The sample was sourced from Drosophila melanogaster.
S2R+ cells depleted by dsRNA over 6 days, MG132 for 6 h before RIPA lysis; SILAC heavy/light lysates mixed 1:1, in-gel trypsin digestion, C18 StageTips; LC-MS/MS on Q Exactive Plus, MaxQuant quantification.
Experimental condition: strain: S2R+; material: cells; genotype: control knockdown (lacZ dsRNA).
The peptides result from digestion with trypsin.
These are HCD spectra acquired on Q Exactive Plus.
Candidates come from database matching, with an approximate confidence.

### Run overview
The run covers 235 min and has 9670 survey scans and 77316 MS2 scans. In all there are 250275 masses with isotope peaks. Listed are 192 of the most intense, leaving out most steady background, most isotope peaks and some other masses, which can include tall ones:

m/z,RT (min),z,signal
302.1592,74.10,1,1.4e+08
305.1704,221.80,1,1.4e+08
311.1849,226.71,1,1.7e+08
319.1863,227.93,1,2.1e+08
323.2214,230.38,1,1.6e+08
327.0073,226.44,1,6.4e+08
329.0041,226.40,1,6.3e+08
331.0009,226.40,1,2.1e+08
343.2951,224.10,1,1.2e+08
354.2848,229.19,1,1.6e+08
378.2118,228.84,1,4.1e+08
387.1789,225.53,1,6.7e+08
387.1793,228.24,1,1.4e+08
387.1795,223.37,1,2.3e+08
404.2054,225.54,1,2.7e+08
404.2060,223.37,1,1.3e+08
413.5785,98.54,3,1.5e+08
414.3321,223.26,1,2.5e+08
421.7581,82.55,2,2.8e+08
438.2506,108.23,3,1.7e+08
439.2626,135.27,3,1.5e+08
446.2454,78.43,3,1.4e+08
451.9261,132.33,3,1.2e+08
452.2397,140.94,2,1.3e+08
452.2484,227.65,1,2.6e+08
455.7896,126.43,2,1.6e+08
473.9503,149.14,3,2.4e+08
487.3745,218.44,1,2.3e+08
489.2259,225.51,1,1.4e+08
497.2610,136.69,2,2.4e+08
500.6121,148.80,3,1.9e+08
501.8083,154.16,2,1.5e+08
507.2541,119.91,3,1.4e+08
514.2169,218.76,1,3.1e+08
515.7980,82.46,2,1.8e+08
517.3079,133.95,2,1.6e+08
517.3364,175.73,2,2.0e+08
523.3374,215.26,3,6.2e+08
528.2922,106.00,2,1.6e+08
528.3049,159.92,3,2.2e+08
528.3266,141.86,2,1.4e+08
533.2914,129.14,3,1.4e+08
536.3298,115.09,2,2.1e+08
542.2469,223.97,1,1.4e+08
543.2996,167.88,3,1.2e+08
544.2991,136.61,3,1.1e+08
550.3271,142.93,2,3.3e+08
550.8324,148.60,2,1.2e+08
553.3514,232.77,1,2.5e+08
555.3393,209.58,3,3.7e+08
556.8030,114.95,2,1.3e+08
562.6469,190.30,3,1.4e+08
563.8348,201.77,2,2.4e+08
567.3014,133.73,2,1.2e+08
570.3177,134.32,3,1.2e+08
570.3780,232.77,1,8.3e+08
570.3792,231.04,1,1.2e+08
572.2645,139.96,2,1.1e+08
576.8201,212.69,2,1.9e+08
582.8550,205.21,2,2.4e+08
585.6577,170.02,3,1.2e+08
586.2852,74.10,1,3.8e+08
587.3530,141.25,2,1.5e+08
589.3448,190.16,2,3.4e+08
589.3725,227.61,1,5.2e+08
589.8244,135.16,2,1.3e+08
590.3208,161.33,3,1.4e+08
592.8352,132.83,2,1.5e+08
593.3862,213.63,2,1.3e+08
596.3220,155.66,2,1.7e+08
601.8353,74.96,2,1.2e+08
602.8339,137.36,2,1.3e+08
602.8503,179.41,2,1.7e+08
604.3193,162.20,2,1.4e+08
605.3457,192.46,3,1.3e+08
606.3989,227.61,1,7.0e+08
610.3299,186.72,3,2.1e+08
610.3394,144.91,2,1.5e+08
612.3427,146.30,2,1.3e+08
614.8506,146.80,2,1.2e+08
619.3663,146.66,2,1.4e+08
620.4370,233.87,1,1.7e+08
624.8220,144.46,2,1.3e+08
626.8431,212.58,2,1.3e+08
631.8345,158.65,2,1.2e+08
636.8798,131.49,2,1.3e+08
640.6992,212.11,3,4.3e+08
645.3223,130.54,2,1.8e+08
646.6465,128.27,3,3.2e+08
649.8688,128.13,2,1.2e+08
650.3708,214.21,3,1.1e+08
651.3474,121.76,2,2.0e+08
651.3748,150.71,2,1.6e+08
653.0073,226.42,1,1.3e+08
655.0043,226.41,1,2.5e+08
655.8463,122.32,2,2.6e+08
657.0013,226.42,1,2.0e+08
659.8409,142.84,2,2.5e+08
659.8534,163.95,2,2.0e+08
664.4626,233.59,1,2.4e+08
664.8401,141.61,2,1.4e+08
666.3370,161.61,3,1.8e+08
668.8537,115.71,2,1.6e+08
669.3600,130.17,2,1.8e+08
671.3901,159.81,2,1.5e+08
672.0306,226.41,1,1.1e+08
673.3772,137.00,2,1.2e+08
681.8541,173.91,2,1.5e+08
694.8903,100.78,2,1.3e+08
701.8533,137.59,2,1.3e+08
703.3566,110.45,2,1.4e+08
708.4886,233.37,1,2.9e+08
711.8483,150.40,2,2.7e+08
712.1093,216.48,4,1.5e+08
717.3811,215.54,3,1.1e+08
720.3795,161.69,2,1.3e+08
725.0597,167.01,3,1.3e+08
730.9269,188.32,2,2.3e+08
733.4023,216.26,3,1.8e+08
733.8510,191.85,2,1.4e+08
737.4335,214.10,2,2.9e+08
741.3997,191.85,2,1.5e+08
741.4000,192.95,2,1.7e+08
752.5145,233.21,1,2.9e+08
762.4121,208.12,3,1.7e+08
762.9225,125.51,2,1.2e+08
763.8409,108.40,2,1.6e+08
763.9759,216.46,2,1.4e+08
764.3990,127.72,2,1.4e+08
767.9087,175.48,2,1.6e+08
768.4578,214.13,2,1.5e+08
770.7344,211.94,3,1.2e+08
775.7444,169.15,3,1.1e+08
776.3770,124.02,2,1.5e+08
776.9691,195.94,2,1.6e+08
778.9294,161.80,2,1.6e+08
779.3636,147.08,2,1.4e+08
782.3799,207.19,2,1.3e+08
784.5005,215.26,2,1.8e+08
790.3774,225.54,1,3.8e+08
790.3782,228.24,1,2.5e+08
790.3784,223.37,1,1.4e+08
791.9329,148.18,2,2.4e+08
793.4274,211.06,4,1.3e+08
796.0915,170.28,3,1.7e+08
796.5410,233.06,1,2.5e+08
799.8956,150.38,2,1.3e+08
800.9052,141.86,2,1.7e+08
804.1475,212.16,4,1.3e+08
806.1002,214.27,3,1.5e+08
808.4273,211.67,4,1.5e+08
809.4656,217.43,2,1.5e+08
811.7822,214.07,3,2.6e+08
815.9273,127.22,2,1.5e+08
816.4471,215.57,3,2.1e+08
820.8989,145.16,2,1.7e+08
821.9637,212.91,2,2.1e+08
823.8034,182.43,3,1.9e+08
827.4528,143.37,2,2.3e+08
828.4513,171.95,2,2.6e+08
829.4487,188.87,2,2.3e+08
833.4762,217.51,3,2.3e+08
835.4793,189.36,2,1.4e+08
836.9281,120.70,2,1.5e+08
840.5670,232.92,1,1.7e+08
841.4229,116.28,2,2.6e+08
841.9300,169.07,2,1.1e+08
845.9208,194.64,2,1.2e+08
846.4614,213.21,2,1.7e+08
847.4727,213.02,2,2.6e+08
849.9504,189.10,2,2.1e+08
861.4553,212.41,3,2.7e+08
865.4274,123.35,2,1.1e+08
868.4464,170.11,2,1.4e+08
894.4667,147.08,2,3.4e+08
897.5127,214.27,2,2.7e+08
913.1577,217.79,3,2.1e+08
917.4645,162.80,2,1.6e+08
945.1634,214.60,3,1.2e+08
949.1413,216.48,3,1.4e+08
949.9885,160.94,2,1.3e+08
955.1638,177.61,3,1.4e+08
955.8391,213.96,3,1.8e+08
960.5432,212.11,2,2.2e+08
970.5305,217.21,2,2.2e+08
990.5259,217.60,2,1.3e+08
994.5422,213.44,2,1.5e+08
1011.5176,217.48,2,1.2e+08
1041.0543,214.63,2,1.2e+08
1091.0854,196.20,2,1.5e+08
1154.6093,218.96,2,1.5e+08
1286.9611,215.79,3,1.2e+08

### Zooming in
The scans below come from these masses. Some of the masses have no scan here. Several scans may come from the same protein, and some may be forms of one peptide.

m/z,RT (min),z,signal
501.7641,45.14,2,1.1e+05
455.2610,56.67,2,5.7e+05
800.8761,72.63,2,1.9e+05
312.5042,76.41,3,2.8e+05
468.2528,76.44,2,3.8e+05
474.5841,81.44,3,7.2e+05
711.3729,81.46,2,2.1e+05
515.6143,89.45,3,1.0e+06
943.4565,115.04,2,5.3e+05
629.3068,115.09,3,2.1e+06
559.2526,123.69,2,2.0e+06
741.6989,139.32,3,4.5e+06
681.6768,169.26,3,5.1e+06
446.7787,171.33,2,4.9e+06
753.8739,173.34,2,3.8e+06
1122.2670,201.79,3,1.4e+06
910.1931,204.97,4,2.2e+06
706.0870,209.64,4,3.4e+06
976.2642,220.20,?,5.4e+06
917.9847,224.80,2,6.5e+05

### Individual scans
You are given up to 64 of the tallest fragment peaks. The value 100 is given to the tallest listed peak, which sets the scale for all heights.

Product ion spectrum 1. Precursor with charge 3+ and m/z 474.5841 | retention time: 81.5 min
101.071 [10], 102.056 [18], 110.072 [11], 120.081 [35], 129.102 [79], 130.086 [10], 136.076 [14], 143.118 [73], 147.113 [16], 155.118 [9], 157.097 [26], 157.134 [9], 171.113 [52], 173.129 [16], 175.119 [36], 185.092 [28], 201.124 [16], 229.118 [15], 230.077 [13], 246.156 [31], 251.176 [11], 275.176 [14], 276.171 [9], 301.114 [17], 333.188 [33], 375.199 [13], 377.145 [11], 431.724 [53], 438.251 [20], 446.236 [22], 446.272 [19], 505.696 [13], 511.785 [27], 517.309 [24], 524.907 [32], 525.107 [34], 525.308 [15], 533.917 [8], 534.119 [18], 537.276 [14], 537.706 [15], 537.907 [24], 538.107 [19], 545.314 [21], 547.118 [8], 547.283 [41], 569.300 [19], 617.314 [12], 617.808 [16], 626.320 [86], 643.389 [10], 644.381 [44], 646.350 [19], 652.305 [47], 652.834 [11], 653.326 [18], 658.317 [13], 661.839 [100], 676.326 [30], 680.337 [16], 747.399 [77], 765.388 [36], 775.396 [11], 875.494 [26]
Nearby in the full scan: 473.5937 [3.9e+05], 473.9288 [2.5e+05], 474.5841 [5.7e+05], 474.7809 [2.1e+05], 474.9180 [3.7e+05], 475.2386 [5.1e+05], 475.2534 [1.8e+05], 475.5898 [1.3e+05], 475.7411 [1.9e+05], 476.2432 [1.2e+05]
Proposed sequence: VANDFKTEALSAR
Confidence: 99%
Source protein: FI18193p1 (spdi, Q0KHX7)
What each peak is:
mz,ion
175.119,y1
246.156,y2
333.188,y3
446.272,y4
517.309,y5
646.350,y6
747.399,y7
875.494,y8
438.251,y8^2+
511.785,y9^2+
569.300,y10^2+
626.320,y11^2+
661.839,y12^2+
171.113,b2
617.314,y11-H2O^2+
617.808,y11-NH3^2+
652.834,y12-H2O^2+
653.326,y12-NH3^2+
658.317,b6-NH3
143.118,a2
173.129,internal-LS-CO
201.124,internal-LS
230.077,internal-ND
276.171,internal-FK
301.114,internal-AND
377.145,internal-NDF
102.056,immonium E
120.081,immonium F
Probable second peptide in the scan: M(ox)KVGIVVETAEAR/3 at m/z 473.59, with y3 375.199, y4 446.236, b5 545.314, y5 547.283, b6 644.381, y6 676.326, y7 775.396

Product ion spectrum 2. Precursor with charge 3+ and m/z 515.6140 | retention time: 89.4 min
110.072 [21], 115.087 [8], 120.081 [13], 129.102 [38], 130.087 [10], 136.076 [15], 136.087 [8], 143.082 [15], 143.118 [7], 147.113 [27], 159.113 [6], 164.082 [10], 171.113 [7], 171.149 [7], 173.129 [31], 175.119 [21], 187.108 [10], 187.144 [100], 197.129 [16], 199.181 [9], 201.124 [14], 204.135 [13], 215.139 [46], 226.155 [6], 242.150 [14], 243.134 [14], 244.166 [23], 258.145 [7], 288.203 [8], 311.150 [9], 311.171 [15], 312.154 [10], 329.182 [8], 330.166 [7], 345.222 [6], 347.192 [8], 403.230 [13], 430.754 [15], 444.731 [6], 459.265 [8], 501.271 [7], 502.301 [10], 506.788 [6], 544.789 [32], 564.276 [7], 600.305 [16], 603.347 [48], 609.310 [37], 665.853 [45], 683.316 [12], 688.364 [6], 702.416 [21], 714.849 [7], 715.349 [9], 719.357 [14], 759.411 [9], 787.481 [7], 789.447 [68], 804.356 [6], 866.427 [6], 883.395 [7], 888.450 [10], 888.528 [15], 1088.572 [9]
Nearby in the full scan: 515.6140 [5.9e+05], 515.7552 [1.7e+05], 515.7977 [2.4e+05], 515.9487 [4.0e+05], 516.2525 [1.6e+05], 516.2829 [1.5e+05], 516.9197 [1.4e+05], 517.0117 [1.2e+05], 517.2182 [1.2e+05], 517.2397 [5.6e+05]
Proposed sequence: TLIESIENNKAQGK
Confidence: 99%
Source protein: FI18193p1 (spdi, Q0KHX7)
What each peak is:
mz,ion
147.113,y1
204.135,y2
403.230,y4
759.411,y7
888.450,y8
444.731,y8^2+
501.271,y9^2+
1088.572,y10
544.789,y10^2+
609.310,y11^2+
665.853,y12^2+
215.139,b2
129.102,y1-H2O
130.087,y1-NH3
187.108,y2-NH3
600.305,y11-H2O^2+
197.129,b2-H2O
187.144,a2
312.154,internal-IES-H2O
330.166,internal-IES

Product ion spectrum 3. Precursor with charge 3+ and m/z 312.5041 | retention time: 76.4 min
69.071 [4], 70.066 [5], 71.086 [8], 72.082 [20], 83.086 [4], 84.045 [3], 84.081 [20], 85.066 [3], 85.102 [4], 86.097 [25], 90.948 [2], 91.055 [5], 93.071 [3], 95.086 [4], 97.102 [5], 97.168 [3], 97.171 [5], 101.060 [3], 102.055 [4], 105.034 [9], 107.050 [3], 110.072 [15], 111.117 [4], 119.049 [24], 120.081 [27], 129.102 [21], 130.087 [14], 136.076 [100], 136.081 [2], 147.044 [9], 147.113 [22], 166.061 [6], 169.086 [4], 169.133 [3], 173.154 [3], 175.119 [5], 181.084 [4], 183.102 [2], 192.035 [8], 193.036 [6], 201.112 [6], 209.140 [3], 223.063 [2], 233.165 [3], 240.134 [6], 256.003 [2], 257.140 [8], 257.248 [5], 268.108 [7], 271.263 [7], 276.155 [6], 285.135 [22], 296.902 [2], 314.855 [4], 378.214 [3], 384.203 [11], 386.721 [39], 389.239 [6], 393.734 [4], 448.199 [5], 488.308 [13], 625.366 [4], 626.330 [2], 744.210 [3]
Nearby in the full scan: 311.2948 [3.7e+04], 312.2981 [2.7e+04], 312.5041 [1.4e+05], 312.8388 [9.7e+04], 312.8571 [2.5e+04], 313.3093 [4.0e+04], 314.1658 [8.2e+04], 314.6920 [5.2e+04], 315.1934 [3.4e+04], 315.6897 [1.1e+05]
Proposed sequence: YFHVLEK
Confidence: 99%
Source protein: LD44919p (Gtf3c3, Q7JVW5)
What each peak is:
mz,ion
147.113,y1
276.155,y2
389.239,y3
488.308,y4
625.366,y5
386.721,y6^2+
448.199,b3
129.102,y1-H2O
130.087,y1-NH3
257.140,internal-FH-CO
285.135,internal-FH
384.203,internal-FHV
72.082,immonium V
84.045,immonium E-H2O
84.081,immonium K-NH3
86.097,immonium L/I
102.055,immonium E
110.072,immonium H
120.081,immonium F
136.076,immonium Y

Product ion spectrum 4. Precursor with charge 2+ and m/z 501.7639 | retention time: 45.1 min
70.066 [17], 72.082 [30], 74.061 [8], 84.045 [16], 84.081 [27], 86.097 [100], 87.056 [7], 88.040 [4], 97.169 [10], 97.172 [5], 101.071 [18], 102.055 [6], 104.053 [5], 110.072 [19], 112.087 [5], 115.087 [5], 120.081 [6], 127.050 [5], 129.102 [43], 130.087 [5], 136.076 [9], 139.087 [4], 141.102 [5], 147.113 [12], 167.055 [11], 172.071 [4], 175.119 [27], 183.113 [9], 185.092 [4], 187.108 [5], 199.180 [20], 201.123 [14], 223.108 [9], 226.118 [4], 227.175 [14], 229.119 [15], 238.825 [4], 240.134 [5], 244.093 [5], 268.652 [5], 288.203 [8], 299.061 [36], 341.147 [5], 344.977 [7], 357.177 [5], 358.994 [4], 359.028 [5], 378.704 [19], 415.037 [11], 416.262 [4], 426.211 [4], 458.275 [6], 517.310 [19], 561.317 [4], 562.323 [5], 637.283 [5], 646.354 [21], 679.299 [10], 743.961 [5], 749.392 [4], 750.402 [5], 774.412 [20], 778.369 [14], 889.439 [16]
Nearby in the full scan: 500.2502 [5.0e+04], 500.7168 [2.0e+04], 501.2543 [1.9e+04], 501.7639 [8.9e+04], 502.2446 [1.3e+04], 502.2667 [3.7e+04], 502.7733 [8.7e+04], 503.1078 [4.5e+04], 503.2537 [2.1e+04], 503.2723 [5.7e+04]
Proposed sequence: LDQETQLR
Confidence: 99%
Source protein: FI18193p1 (spdi, Q0KHX7)
What each peak is:
mz,ion
175.119,y1
288.203,y2
416.262,y3
517.310,y4
646.354,y5
774.412,y6
889.439,y7
229.119,b2
357.177,b3
378.704,y6-H2O^2+
201.123,a2
74.061,immonium T
84.045,immonium E-H2O
86.097,immonium L/I
88.040,immonium D
101.071,immonium Q
102.055,immonium E
112.087,immonium R-NH3

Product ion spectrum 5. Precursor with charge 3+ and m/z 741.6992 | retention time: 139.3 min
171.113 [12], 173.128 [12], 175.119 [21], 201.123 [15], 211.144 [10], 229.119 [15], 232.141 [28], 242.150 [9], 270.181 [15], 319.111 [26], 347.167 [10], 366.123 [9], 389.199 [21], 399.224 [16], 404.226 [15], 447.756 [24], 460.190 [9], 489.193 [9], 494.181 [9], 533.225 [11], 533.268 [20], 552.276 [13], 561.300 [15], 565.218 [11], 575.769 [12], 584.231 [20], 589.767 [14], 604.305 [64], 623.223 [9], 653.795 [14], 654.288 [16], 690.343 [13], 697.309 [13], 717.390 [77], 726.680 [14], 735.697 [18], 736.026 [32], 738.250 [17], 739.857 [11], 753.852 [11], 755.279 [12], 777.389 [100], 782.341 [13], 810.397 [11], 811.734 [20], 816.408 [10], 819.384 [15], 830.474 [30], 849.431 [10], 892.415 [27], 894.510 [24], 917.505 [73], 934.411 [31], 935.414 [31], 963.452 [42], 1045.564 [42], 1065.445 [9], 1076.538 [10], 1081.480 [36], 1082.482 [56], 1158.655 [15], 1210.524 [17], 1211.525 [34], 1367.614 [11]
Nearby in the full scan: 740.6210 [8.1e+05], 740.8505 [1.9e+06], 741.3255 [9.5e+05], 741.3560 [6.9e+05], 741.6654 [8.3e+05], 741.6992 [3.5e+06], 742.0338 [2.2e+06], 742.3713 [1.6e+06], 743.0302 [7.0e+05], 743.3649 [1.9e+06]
Proposed sequence: C(nem)HQEDKAQLQSLLAETQR
Confidence: 99%
Source protein: FI18193p1 (spdi, Q0KHX7)
What each peak is:
mz,ion
175.119,y1
404.226,y3
533.268,y4
604.305,y5
717.390,y6
830.474,y7
917.505,y8
1045.564,y9
1158.655,y10
366.123,b2
494.181,b3
623.223,b4
738.250,b5
1065.445,b8
533.225,b8^2+
589.767,b9^2+
653.795,b10^2+
697.309,b11^2+
753.852,b12^2+
810.397,b13^2+
460.190,b7-H2O^2+
735.697,parent-H2O^3+
736.026,parent-NH3^3+

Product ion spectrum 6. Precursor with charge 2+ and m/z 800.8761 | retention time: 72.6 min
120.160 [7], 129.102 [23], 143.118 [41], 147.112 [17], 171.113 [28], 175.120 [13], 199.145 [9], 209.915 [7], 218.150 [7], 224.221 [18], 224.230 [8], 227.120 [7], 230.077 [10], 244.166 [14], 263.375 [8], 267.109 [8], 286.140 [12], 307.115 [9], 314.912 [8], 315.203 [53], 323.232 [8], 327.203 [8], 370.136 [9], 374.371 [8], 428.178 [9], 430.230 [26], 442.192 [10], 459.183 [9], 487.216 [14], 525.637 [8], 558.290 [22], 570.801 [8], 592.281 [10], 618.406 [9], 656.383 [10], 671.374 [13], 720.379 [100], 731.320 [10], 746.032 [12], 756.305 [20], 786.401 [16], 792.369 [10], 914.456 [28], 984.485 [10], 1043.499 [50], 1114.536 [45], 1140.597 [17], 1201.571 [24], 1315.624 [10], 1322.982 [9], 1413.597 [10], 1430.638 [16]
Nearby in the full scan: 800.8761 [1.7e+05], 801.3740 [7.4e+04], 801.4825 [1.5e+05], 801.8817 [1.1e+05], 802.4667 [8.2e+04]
Proposed sequence: AVDNSAEQDLQDPAK
Confidence: 99%
Source protein: LD44919p (Gtf3c3, Q7JVW5)
What each peak is:
mz,ion
147.112,y1
218.150,y2
315.203,y3
430.230,y4
558.290,y5
671.374,y6
786.401,y7
914.456,y8
1043.499,y9
1114.536,y10
1201.571,y11
1315.624,y12
1430.638,y13
171.113,b2
286.140,b3
487.216,b5
129.102,y1-H2O
592.281,y11-H2O^2+
143.118,a2
792.369,parent-NH3^2+
230.077,internal-DN

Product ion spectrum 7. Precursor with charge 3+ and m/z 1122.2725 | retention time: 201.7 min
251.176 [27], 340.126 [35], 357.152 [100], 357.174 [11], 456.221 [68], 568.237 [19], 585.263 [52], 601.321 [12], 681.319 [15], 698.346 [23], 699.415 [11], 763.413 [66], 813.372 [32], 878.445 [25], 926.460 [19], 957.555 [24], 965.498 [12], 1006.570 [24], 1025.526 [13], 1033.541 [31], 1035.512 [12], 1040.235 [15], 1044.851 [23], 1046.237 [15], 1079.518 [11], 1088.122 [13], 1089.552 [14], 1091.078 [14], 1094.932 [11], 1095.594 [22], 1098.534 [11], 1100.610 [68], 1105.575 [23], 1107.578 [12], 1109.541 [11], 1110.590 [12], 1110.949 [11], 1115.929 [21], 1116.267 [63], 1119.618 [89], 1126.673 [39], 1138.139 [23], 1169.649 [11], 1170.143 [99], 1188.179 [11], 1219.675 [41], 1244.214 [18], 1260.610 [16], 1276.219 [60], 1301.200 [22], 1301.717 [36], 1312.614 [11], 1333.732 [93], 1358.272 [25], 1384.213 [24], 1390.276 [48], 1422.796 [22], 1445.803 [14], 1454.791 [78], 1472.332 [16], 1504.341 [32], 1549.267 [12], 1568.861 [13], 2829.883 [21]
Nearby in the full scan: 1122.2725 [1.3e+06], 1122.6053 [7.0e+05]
Proposed sequence: unknown

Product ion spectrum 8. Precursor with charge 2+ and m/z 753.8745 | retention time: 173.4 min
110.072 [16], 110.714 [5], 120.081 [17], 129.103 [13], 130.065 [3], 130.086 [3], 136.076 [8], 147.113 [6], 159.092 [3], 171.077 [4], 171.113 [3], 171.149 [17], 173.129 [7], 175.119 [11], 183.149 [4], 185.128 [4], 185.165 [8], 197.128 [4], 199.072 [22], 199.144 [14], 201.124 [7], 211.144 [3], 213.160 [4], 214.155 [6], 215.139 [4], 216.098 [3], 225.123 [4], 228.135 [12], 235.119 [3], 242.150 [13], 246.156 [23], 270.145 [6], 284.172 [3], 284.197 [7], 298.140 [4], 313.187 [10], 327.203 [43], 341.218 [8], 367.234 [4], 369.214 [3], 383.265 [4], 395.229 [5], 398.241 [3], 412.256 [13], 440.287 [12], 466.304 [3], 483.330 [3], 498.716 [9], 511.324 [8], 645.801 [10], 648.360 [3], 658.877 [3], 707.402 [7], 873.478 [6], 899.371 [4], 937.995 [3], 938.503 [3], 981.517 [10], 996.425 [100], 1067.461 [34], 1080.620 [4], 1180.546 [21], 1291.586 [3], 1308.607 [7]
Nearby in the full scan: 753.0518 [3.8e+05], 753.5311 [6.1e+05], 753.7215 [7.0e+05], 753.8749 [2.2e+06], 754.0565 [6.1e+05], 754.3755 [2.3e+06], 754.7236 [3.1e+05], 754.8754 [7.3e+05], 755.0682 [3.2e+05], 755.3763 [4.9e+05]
Proposed sequence: VVQLAPFC(nem)YDAR
Confidence: 99%
Source protein: LD44919p (Gtf3c3, Q7JVW5)
What each peak is:
mz,ion
175.119,y1
246.156,y2
899.371,y6
996.425,y7
498.716,y7^2+
1067.461,y8
1180.546,y9
1308.607,y10
199.144,b2
327.203,b3
440.287,b4
511.324,b5
1291.586,y10-NH3
645.801,y10-H2O^2+
171.149,a2
483.330,a5
185.128,internal-LA
214.155,internal-QL-CO
228.135,internal-VQ
242.150,internal-QL
313.187,internal-QLA
341.218,internal-VQL
412.256,internal-VQLA
120.081,immonium F
136.076,immonium Y

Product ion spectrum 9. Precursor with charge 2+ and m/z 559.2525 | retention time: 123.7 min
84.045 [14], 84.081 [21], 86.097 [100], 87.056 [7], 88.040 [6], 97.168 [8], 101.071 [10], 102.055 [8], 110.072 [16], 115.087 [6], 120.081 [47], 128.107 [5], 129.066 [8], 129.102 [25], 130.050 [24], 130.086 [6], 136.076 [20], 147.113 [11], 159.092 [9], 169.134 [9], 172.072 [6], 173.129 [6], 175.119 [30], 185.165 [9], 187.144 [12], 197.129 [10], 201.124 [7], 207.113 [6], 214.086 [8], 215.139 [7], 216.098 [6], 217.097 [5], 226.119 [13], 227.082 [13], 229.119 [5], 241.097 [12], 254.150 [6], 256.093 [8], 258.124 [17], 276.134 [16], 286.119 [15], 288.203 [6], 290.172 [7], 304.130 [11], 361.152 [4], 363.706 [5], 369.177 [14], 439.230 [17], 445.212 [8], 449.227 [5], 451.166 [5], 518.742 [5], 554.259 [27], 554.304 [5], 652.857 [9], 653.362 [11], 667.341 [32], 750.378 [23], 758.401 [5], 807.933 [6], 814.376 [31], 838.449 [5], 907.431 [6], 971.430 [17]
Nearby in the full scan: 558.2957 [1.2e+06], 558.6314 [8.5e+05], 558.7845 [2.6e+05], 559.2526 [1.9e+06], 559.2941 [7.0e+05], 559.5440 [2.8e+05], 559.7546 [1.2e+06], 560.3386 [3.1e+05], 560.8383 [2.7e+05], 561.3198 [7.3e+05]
Proposed sequence: unassigned

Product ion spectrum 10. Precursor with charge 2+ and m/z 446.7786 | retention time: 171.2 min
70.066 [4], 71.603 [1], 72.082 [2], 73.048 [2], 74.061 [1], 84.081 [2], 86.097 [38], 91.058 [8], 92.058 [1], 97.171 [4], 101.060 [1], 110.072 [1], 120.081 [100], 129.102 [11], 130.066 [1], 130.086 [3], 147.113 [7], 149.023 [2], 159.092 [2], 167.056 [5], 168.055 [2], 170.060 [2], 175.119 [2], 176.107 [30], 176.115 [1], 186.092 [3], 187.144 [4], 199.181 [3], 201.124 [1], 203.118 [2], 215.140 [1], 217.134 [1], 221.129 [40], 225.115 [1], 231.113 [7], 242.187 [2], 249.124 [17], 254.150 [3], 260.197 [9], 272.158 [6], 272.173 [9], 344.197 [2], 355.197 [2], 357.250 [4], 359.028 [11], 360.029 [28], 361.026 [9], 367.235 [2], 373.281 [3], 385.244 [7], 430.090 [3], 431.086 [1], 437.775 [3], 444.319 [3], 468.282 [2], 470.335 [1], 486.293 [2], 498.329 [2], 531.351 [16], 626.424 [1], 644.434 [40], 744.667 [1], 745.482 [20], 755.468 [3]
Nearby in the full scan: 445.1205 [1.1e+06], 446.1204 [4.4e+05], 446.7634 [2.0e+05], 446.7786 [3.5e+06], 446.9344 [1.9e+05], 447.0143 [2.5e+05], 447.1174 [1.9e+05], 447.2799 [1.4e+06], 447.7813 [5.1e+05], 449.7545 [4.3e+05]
Proposed sequence: FTLSALLK
Confidence: 99%
Source protein: LD44919p (Gtf3c3, Q7JVW5)
What each peak is:
mz,ion
147.113,y1
260.197,y2
373.281,y3
444.319,y4
531.351,y5
644.434,y6
745.482,y7
249.124,b2
129.102,y1-H2O
130.086,y1-NH3
242.187,y2-H2O
626.424,y6-H2O
231.113,b2-H2O
344.197,b3-H2O
221.129,a2
437.775,parent-H2O^2+
187.144,internal-TL-CO
201.124,internal-LS
215.140,internal-TL
254.150,internal-LSA-H2O
272.158,internal-LSA
385.244,internal-LSAL
74.061,immonium T
84.081,immonium K-NH3
86.097,immonium L/I
120.081,immonium F

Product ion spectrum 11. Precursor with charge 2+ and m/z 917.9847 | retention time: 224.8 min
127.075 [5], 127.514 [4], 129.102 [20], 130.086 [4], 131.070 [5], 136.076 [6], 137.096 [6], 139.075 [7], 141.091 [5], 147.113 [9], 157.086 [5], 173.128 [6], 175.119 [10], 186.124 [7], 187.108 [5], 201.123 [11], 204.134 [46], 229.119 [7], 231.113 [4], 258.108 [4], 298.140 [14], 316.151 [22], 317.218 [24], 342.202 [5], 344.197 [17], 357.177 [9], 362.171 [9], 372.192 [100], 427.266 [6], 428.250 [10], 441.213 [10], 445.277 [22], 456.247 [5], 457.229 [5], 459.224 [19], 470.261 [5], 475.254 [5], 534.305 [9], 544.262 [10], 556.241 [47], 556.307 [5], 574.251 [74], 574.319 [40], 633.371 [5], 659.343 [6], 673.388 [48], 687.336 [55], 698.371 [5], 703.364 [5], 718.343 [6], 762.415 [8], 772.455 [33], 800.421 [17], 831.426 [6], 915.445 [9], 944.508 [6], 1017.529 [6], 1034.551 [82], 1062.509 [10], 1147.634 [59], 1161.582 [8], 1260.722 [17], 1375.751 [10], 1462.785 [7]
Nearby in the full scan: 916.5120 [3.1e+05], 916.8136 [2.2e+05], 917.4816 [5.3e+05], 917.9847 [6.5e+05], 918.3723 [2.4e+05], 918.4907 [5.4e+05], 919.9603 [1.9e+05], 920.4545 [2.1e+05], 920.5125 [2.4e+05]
Proposed sequence: no peptide assigned

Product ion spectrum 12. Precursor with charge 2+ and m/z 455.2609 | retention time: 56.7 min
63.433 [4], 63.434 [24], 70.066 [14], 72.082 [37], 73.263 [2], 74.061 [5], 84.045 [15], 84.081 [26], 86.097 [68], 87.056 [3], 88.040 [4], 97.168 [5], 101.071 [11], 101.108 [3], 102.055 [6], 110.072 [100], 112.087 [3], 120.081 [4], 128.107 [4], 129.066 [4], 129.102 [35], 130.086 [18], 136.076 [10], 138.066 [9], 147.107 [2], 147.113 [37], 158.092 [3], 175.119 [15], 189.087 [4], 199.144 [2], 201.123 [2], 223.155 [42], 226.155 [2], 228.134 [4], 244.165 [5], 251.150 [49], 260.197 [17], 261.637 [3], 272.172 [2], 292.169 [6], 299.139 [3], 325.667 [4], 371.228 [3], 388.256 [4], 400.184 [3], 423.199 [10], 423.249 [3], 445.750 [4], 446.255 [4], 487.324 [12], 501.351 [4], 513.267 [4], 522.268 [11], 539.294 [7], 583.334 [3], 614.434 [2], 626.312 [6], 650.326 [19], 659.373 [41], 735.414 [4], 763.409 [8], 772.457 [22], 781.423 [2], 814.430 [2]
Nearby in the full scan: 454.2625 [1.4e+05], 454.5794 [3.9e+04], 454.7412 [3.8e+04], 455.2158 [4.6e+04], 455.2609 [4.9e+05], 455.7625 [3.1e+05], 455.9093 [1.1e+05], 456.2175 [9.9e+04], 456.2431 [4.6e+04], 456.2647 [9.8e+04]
Proposed sequence: HLGDVQLK
Confidence: 99%
Source protein: FI18193p1 (spdi, Q0KHX7)
What each peak is:
mz,ion
147.113,y1
260.197,y2
388.256,y3
487.324,y4
244.165,y4^2+
659.373,y6
772.457,y7
251.150,b2
423.199,b4
522.268,b5
261.637,b5^2+
650.326,b6
325.667,b6^2+
763.409,b7
129.102,y1-H2O
130.086,y1-NH3
371.228,y3-NH3
223.155,a2
735.414,a7
446.255,parent-H2O^2+
228.134,internal-VQ
400.184,internal-GDVQ
72.082,immonium V
84.045,immonium Q-NH3
84.081,immonium K-NH3
86.097,immonium L/I
88.040,immonium D
101.071,immonium Q
101.108,immonium K
110.072,immonium H

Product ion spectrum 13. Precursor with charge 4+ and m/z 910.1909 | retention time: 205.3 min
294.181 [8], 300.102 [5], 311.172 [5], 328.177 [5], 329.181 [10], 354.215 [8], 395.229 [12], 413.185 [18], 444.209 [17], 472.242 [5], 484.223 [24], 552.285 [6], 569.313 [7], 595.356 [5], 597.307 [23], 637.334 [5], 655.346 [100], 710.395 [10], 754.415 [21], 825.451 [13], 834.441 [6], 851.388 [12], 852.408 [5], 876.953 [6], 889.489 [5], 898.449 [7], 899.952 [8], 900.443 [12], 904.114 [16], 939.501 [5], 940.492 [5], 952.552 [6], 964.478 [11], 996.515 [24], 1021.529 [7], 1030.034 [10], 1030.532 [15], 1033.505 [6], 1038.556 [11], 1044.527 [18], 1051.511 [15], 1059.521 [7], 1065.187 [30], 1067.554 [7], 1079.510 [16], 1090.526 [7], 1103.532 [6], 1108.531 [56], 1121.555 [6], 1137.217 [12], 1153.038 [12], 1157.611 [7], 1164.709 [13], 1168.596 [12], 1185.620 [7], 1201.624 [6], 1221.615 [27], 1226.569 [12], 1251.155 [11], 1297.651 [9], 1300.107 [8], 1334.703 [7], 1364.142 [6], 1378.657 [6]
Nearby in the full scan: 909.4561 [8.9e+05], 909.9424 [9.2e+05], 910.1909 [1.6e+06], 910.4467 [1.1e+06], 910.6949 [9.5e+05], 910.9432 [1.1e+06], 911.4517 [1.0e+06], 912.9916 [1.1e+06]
Proposed sequence: unknown

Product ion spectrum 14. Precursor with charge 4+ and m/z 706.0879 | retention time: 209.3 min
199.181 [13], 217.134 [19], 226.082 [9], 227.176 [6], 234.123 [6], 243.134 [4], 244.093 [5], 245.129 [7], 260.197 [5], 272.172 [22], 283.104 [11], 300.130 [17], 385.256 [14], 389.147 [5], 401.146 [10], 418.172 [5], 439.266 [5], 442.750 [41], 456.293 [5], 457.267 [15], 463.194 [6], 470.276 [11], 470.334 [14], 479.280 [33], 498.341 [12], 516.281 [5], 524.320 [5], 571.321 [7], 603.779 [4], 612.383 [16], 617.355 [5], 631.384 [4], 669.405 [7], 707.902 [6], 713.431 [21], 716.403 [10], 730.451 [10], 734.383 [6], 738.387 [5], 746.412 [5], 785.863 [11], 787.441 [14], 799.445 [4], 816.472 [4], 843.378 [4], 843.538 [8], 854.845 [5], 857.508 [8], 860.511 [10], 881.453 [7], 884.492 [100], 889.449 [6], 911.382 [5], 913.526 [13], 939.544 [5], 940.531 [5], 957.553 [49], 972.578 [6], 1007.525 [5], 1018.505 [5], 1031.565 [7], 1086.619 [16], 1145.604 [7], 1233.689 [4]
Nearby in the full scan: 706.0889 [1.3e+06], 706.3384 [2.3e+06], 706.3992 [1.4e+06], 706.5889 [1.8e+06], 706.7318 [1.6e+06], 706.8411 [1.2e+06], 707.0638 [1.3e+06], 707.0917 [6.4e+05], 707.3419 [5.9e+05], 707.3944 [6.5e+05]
Proposed sequence: none found

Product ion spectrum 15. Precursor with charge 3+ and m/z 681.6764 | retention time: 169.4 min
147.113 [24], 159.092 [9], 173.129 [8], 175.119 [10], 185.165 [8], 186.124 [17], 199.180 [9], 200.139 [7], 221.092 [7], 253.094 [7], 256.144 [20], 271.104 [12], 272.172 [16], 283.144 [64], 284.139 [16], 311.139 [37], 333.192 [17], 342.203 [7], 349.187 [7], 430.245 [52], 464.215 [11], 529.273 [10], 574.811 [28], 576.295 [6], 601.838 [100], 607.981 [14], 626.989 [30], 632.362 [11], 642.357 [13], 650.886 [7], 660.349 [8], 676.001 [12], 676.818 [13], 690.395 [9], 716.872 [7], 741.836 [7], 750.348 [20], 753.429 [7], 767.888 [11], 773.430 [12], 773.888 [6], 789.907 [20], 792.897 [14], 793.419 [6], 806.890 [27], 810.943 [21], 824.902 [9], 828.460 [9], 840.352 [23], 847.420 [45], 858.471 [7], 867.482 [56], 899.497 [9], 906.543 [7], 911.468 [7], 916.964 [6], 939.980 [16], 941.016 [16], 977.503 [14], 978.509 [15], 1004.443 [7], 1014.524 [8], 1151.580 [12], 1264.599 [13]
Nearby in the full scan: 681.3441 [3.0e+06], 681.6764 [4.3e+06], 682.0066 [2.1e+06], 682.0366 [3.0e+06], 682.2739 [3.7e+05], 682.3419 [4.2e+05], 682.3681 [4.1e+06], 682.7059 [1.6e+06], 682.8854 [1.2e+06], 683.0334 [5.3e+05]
Proposed sequence: unknown

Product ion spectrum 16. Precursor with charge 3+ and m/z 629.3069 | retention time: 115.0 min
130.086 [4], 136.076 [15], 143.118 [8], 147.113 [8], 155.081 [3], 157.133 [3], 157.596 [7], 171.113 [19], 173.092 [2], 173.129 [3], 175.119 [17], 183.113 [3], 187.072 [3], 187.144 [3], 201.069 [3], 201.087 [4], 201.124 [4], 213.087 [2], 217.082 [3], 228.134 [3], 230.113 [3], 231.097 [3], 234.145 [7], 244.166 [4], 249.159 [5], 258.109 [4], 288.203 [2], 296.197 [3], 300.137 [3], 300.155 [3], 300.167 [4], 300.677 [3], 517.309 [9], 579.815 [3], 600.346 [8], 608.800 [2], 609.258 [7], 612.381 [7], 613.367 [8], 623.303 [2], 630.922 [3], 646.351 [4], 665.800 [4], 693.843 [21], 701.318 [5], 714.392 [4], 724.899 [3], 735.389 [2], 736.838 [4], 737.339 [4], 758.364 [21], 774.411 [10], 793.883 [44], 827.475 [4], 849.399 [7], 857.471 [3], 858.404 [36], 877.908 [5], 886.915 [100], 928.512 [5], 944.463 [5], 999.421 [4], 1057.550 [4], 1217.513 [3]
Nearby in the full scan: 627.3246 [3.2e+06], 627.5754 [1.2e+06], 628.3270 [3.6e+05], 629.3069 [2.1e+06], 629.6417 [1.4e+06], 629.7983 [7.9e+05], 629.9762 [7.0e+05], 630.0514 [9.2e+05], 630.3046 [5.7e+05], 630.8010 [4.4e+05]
Against scan 4, the neutral mass is about 883.39 Da heavier. Recurring here: that scan's y1, y2, y4, y5 and y6.
Proposed sequence: LGEAEC(nem)RLDQETQLR
Confidence: 99%
Source protein: FI18193p1 (spdi, Q0KHX7)
What each peak is:
mz,ion
175.119,y1
288.203,y2
517.309,y4
646.351,y5
774.411,y6
579.815,y9^2+
693.843,y10^2+
758.364,y11^2+
793.883,y12^2+
858.404,y13^2+
886.915,y14^2+
171.113,b2
300.155,b3
849.399,y13-H2O^2+
877.908,y14-H2O^2+
143.118,a2
623.303,parent-H2O^3+
173.092,internal-EA-CO
187.072,internal-GE
201.087,internal-EA
213.087,internal-ET-H2O
230.113,internal-TQ
231.097,internal-ET
258.109,internal-QE

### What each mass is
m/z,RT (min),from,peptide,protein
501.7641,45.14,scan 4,LDQETQLR,spdi
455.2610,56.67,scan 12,HLGDVQLK,spdi
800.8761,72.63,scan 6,AVDNSAEQDLQDPAK,Gtf3c3
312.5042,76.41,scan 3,YFHVLEK,Gtf3c3
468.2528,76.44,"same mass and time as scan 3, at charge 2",YFHVLEK,Gtf3c3
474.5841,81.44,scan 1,VANDFKTEALSAR,spdi
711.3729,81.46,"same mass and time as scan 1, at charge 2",VANDFKTEALSAR,spdi
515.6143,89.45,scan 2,TLIESIENNKAQGK,spdi
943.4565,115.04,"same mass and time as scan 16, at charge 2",LGEAEC(nem)RLDQETQLR,spdi
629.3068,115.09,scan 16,LGEAEC(nem)RLDQETQLR,spdi
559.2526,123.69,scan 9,unknown,-
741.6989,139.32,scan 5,C(nem)HQEDKAQLQSLLAETQR,spdi
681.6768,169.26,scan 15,unknown,-
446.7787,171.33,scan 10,FTLSALLK,Gtf3c3
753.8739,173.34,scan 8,VVQLAPFC(nem)YDAR,Gtf3c3
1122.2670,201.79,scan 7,unknown,-
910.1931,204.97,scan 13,unknown,-
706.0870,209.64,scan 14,unknown,-
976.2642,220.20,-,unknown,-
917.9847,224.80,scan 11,unknown,-

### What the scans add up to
- Scans 1, 2, 4, 5, 12 and 16: 6 peptides of FI18193p1 (spdi, Q0KHX7). These scans cover residues 689-729, 749-761 and 829-842 of its 1094 residues.
- Scans 3, 6, 8 and 10: 4 peptides of LD44919p (Gtf3c3, Q7JVW5). These scans cover residues 285-291, 464-483 and 573-587 of its 868 residues.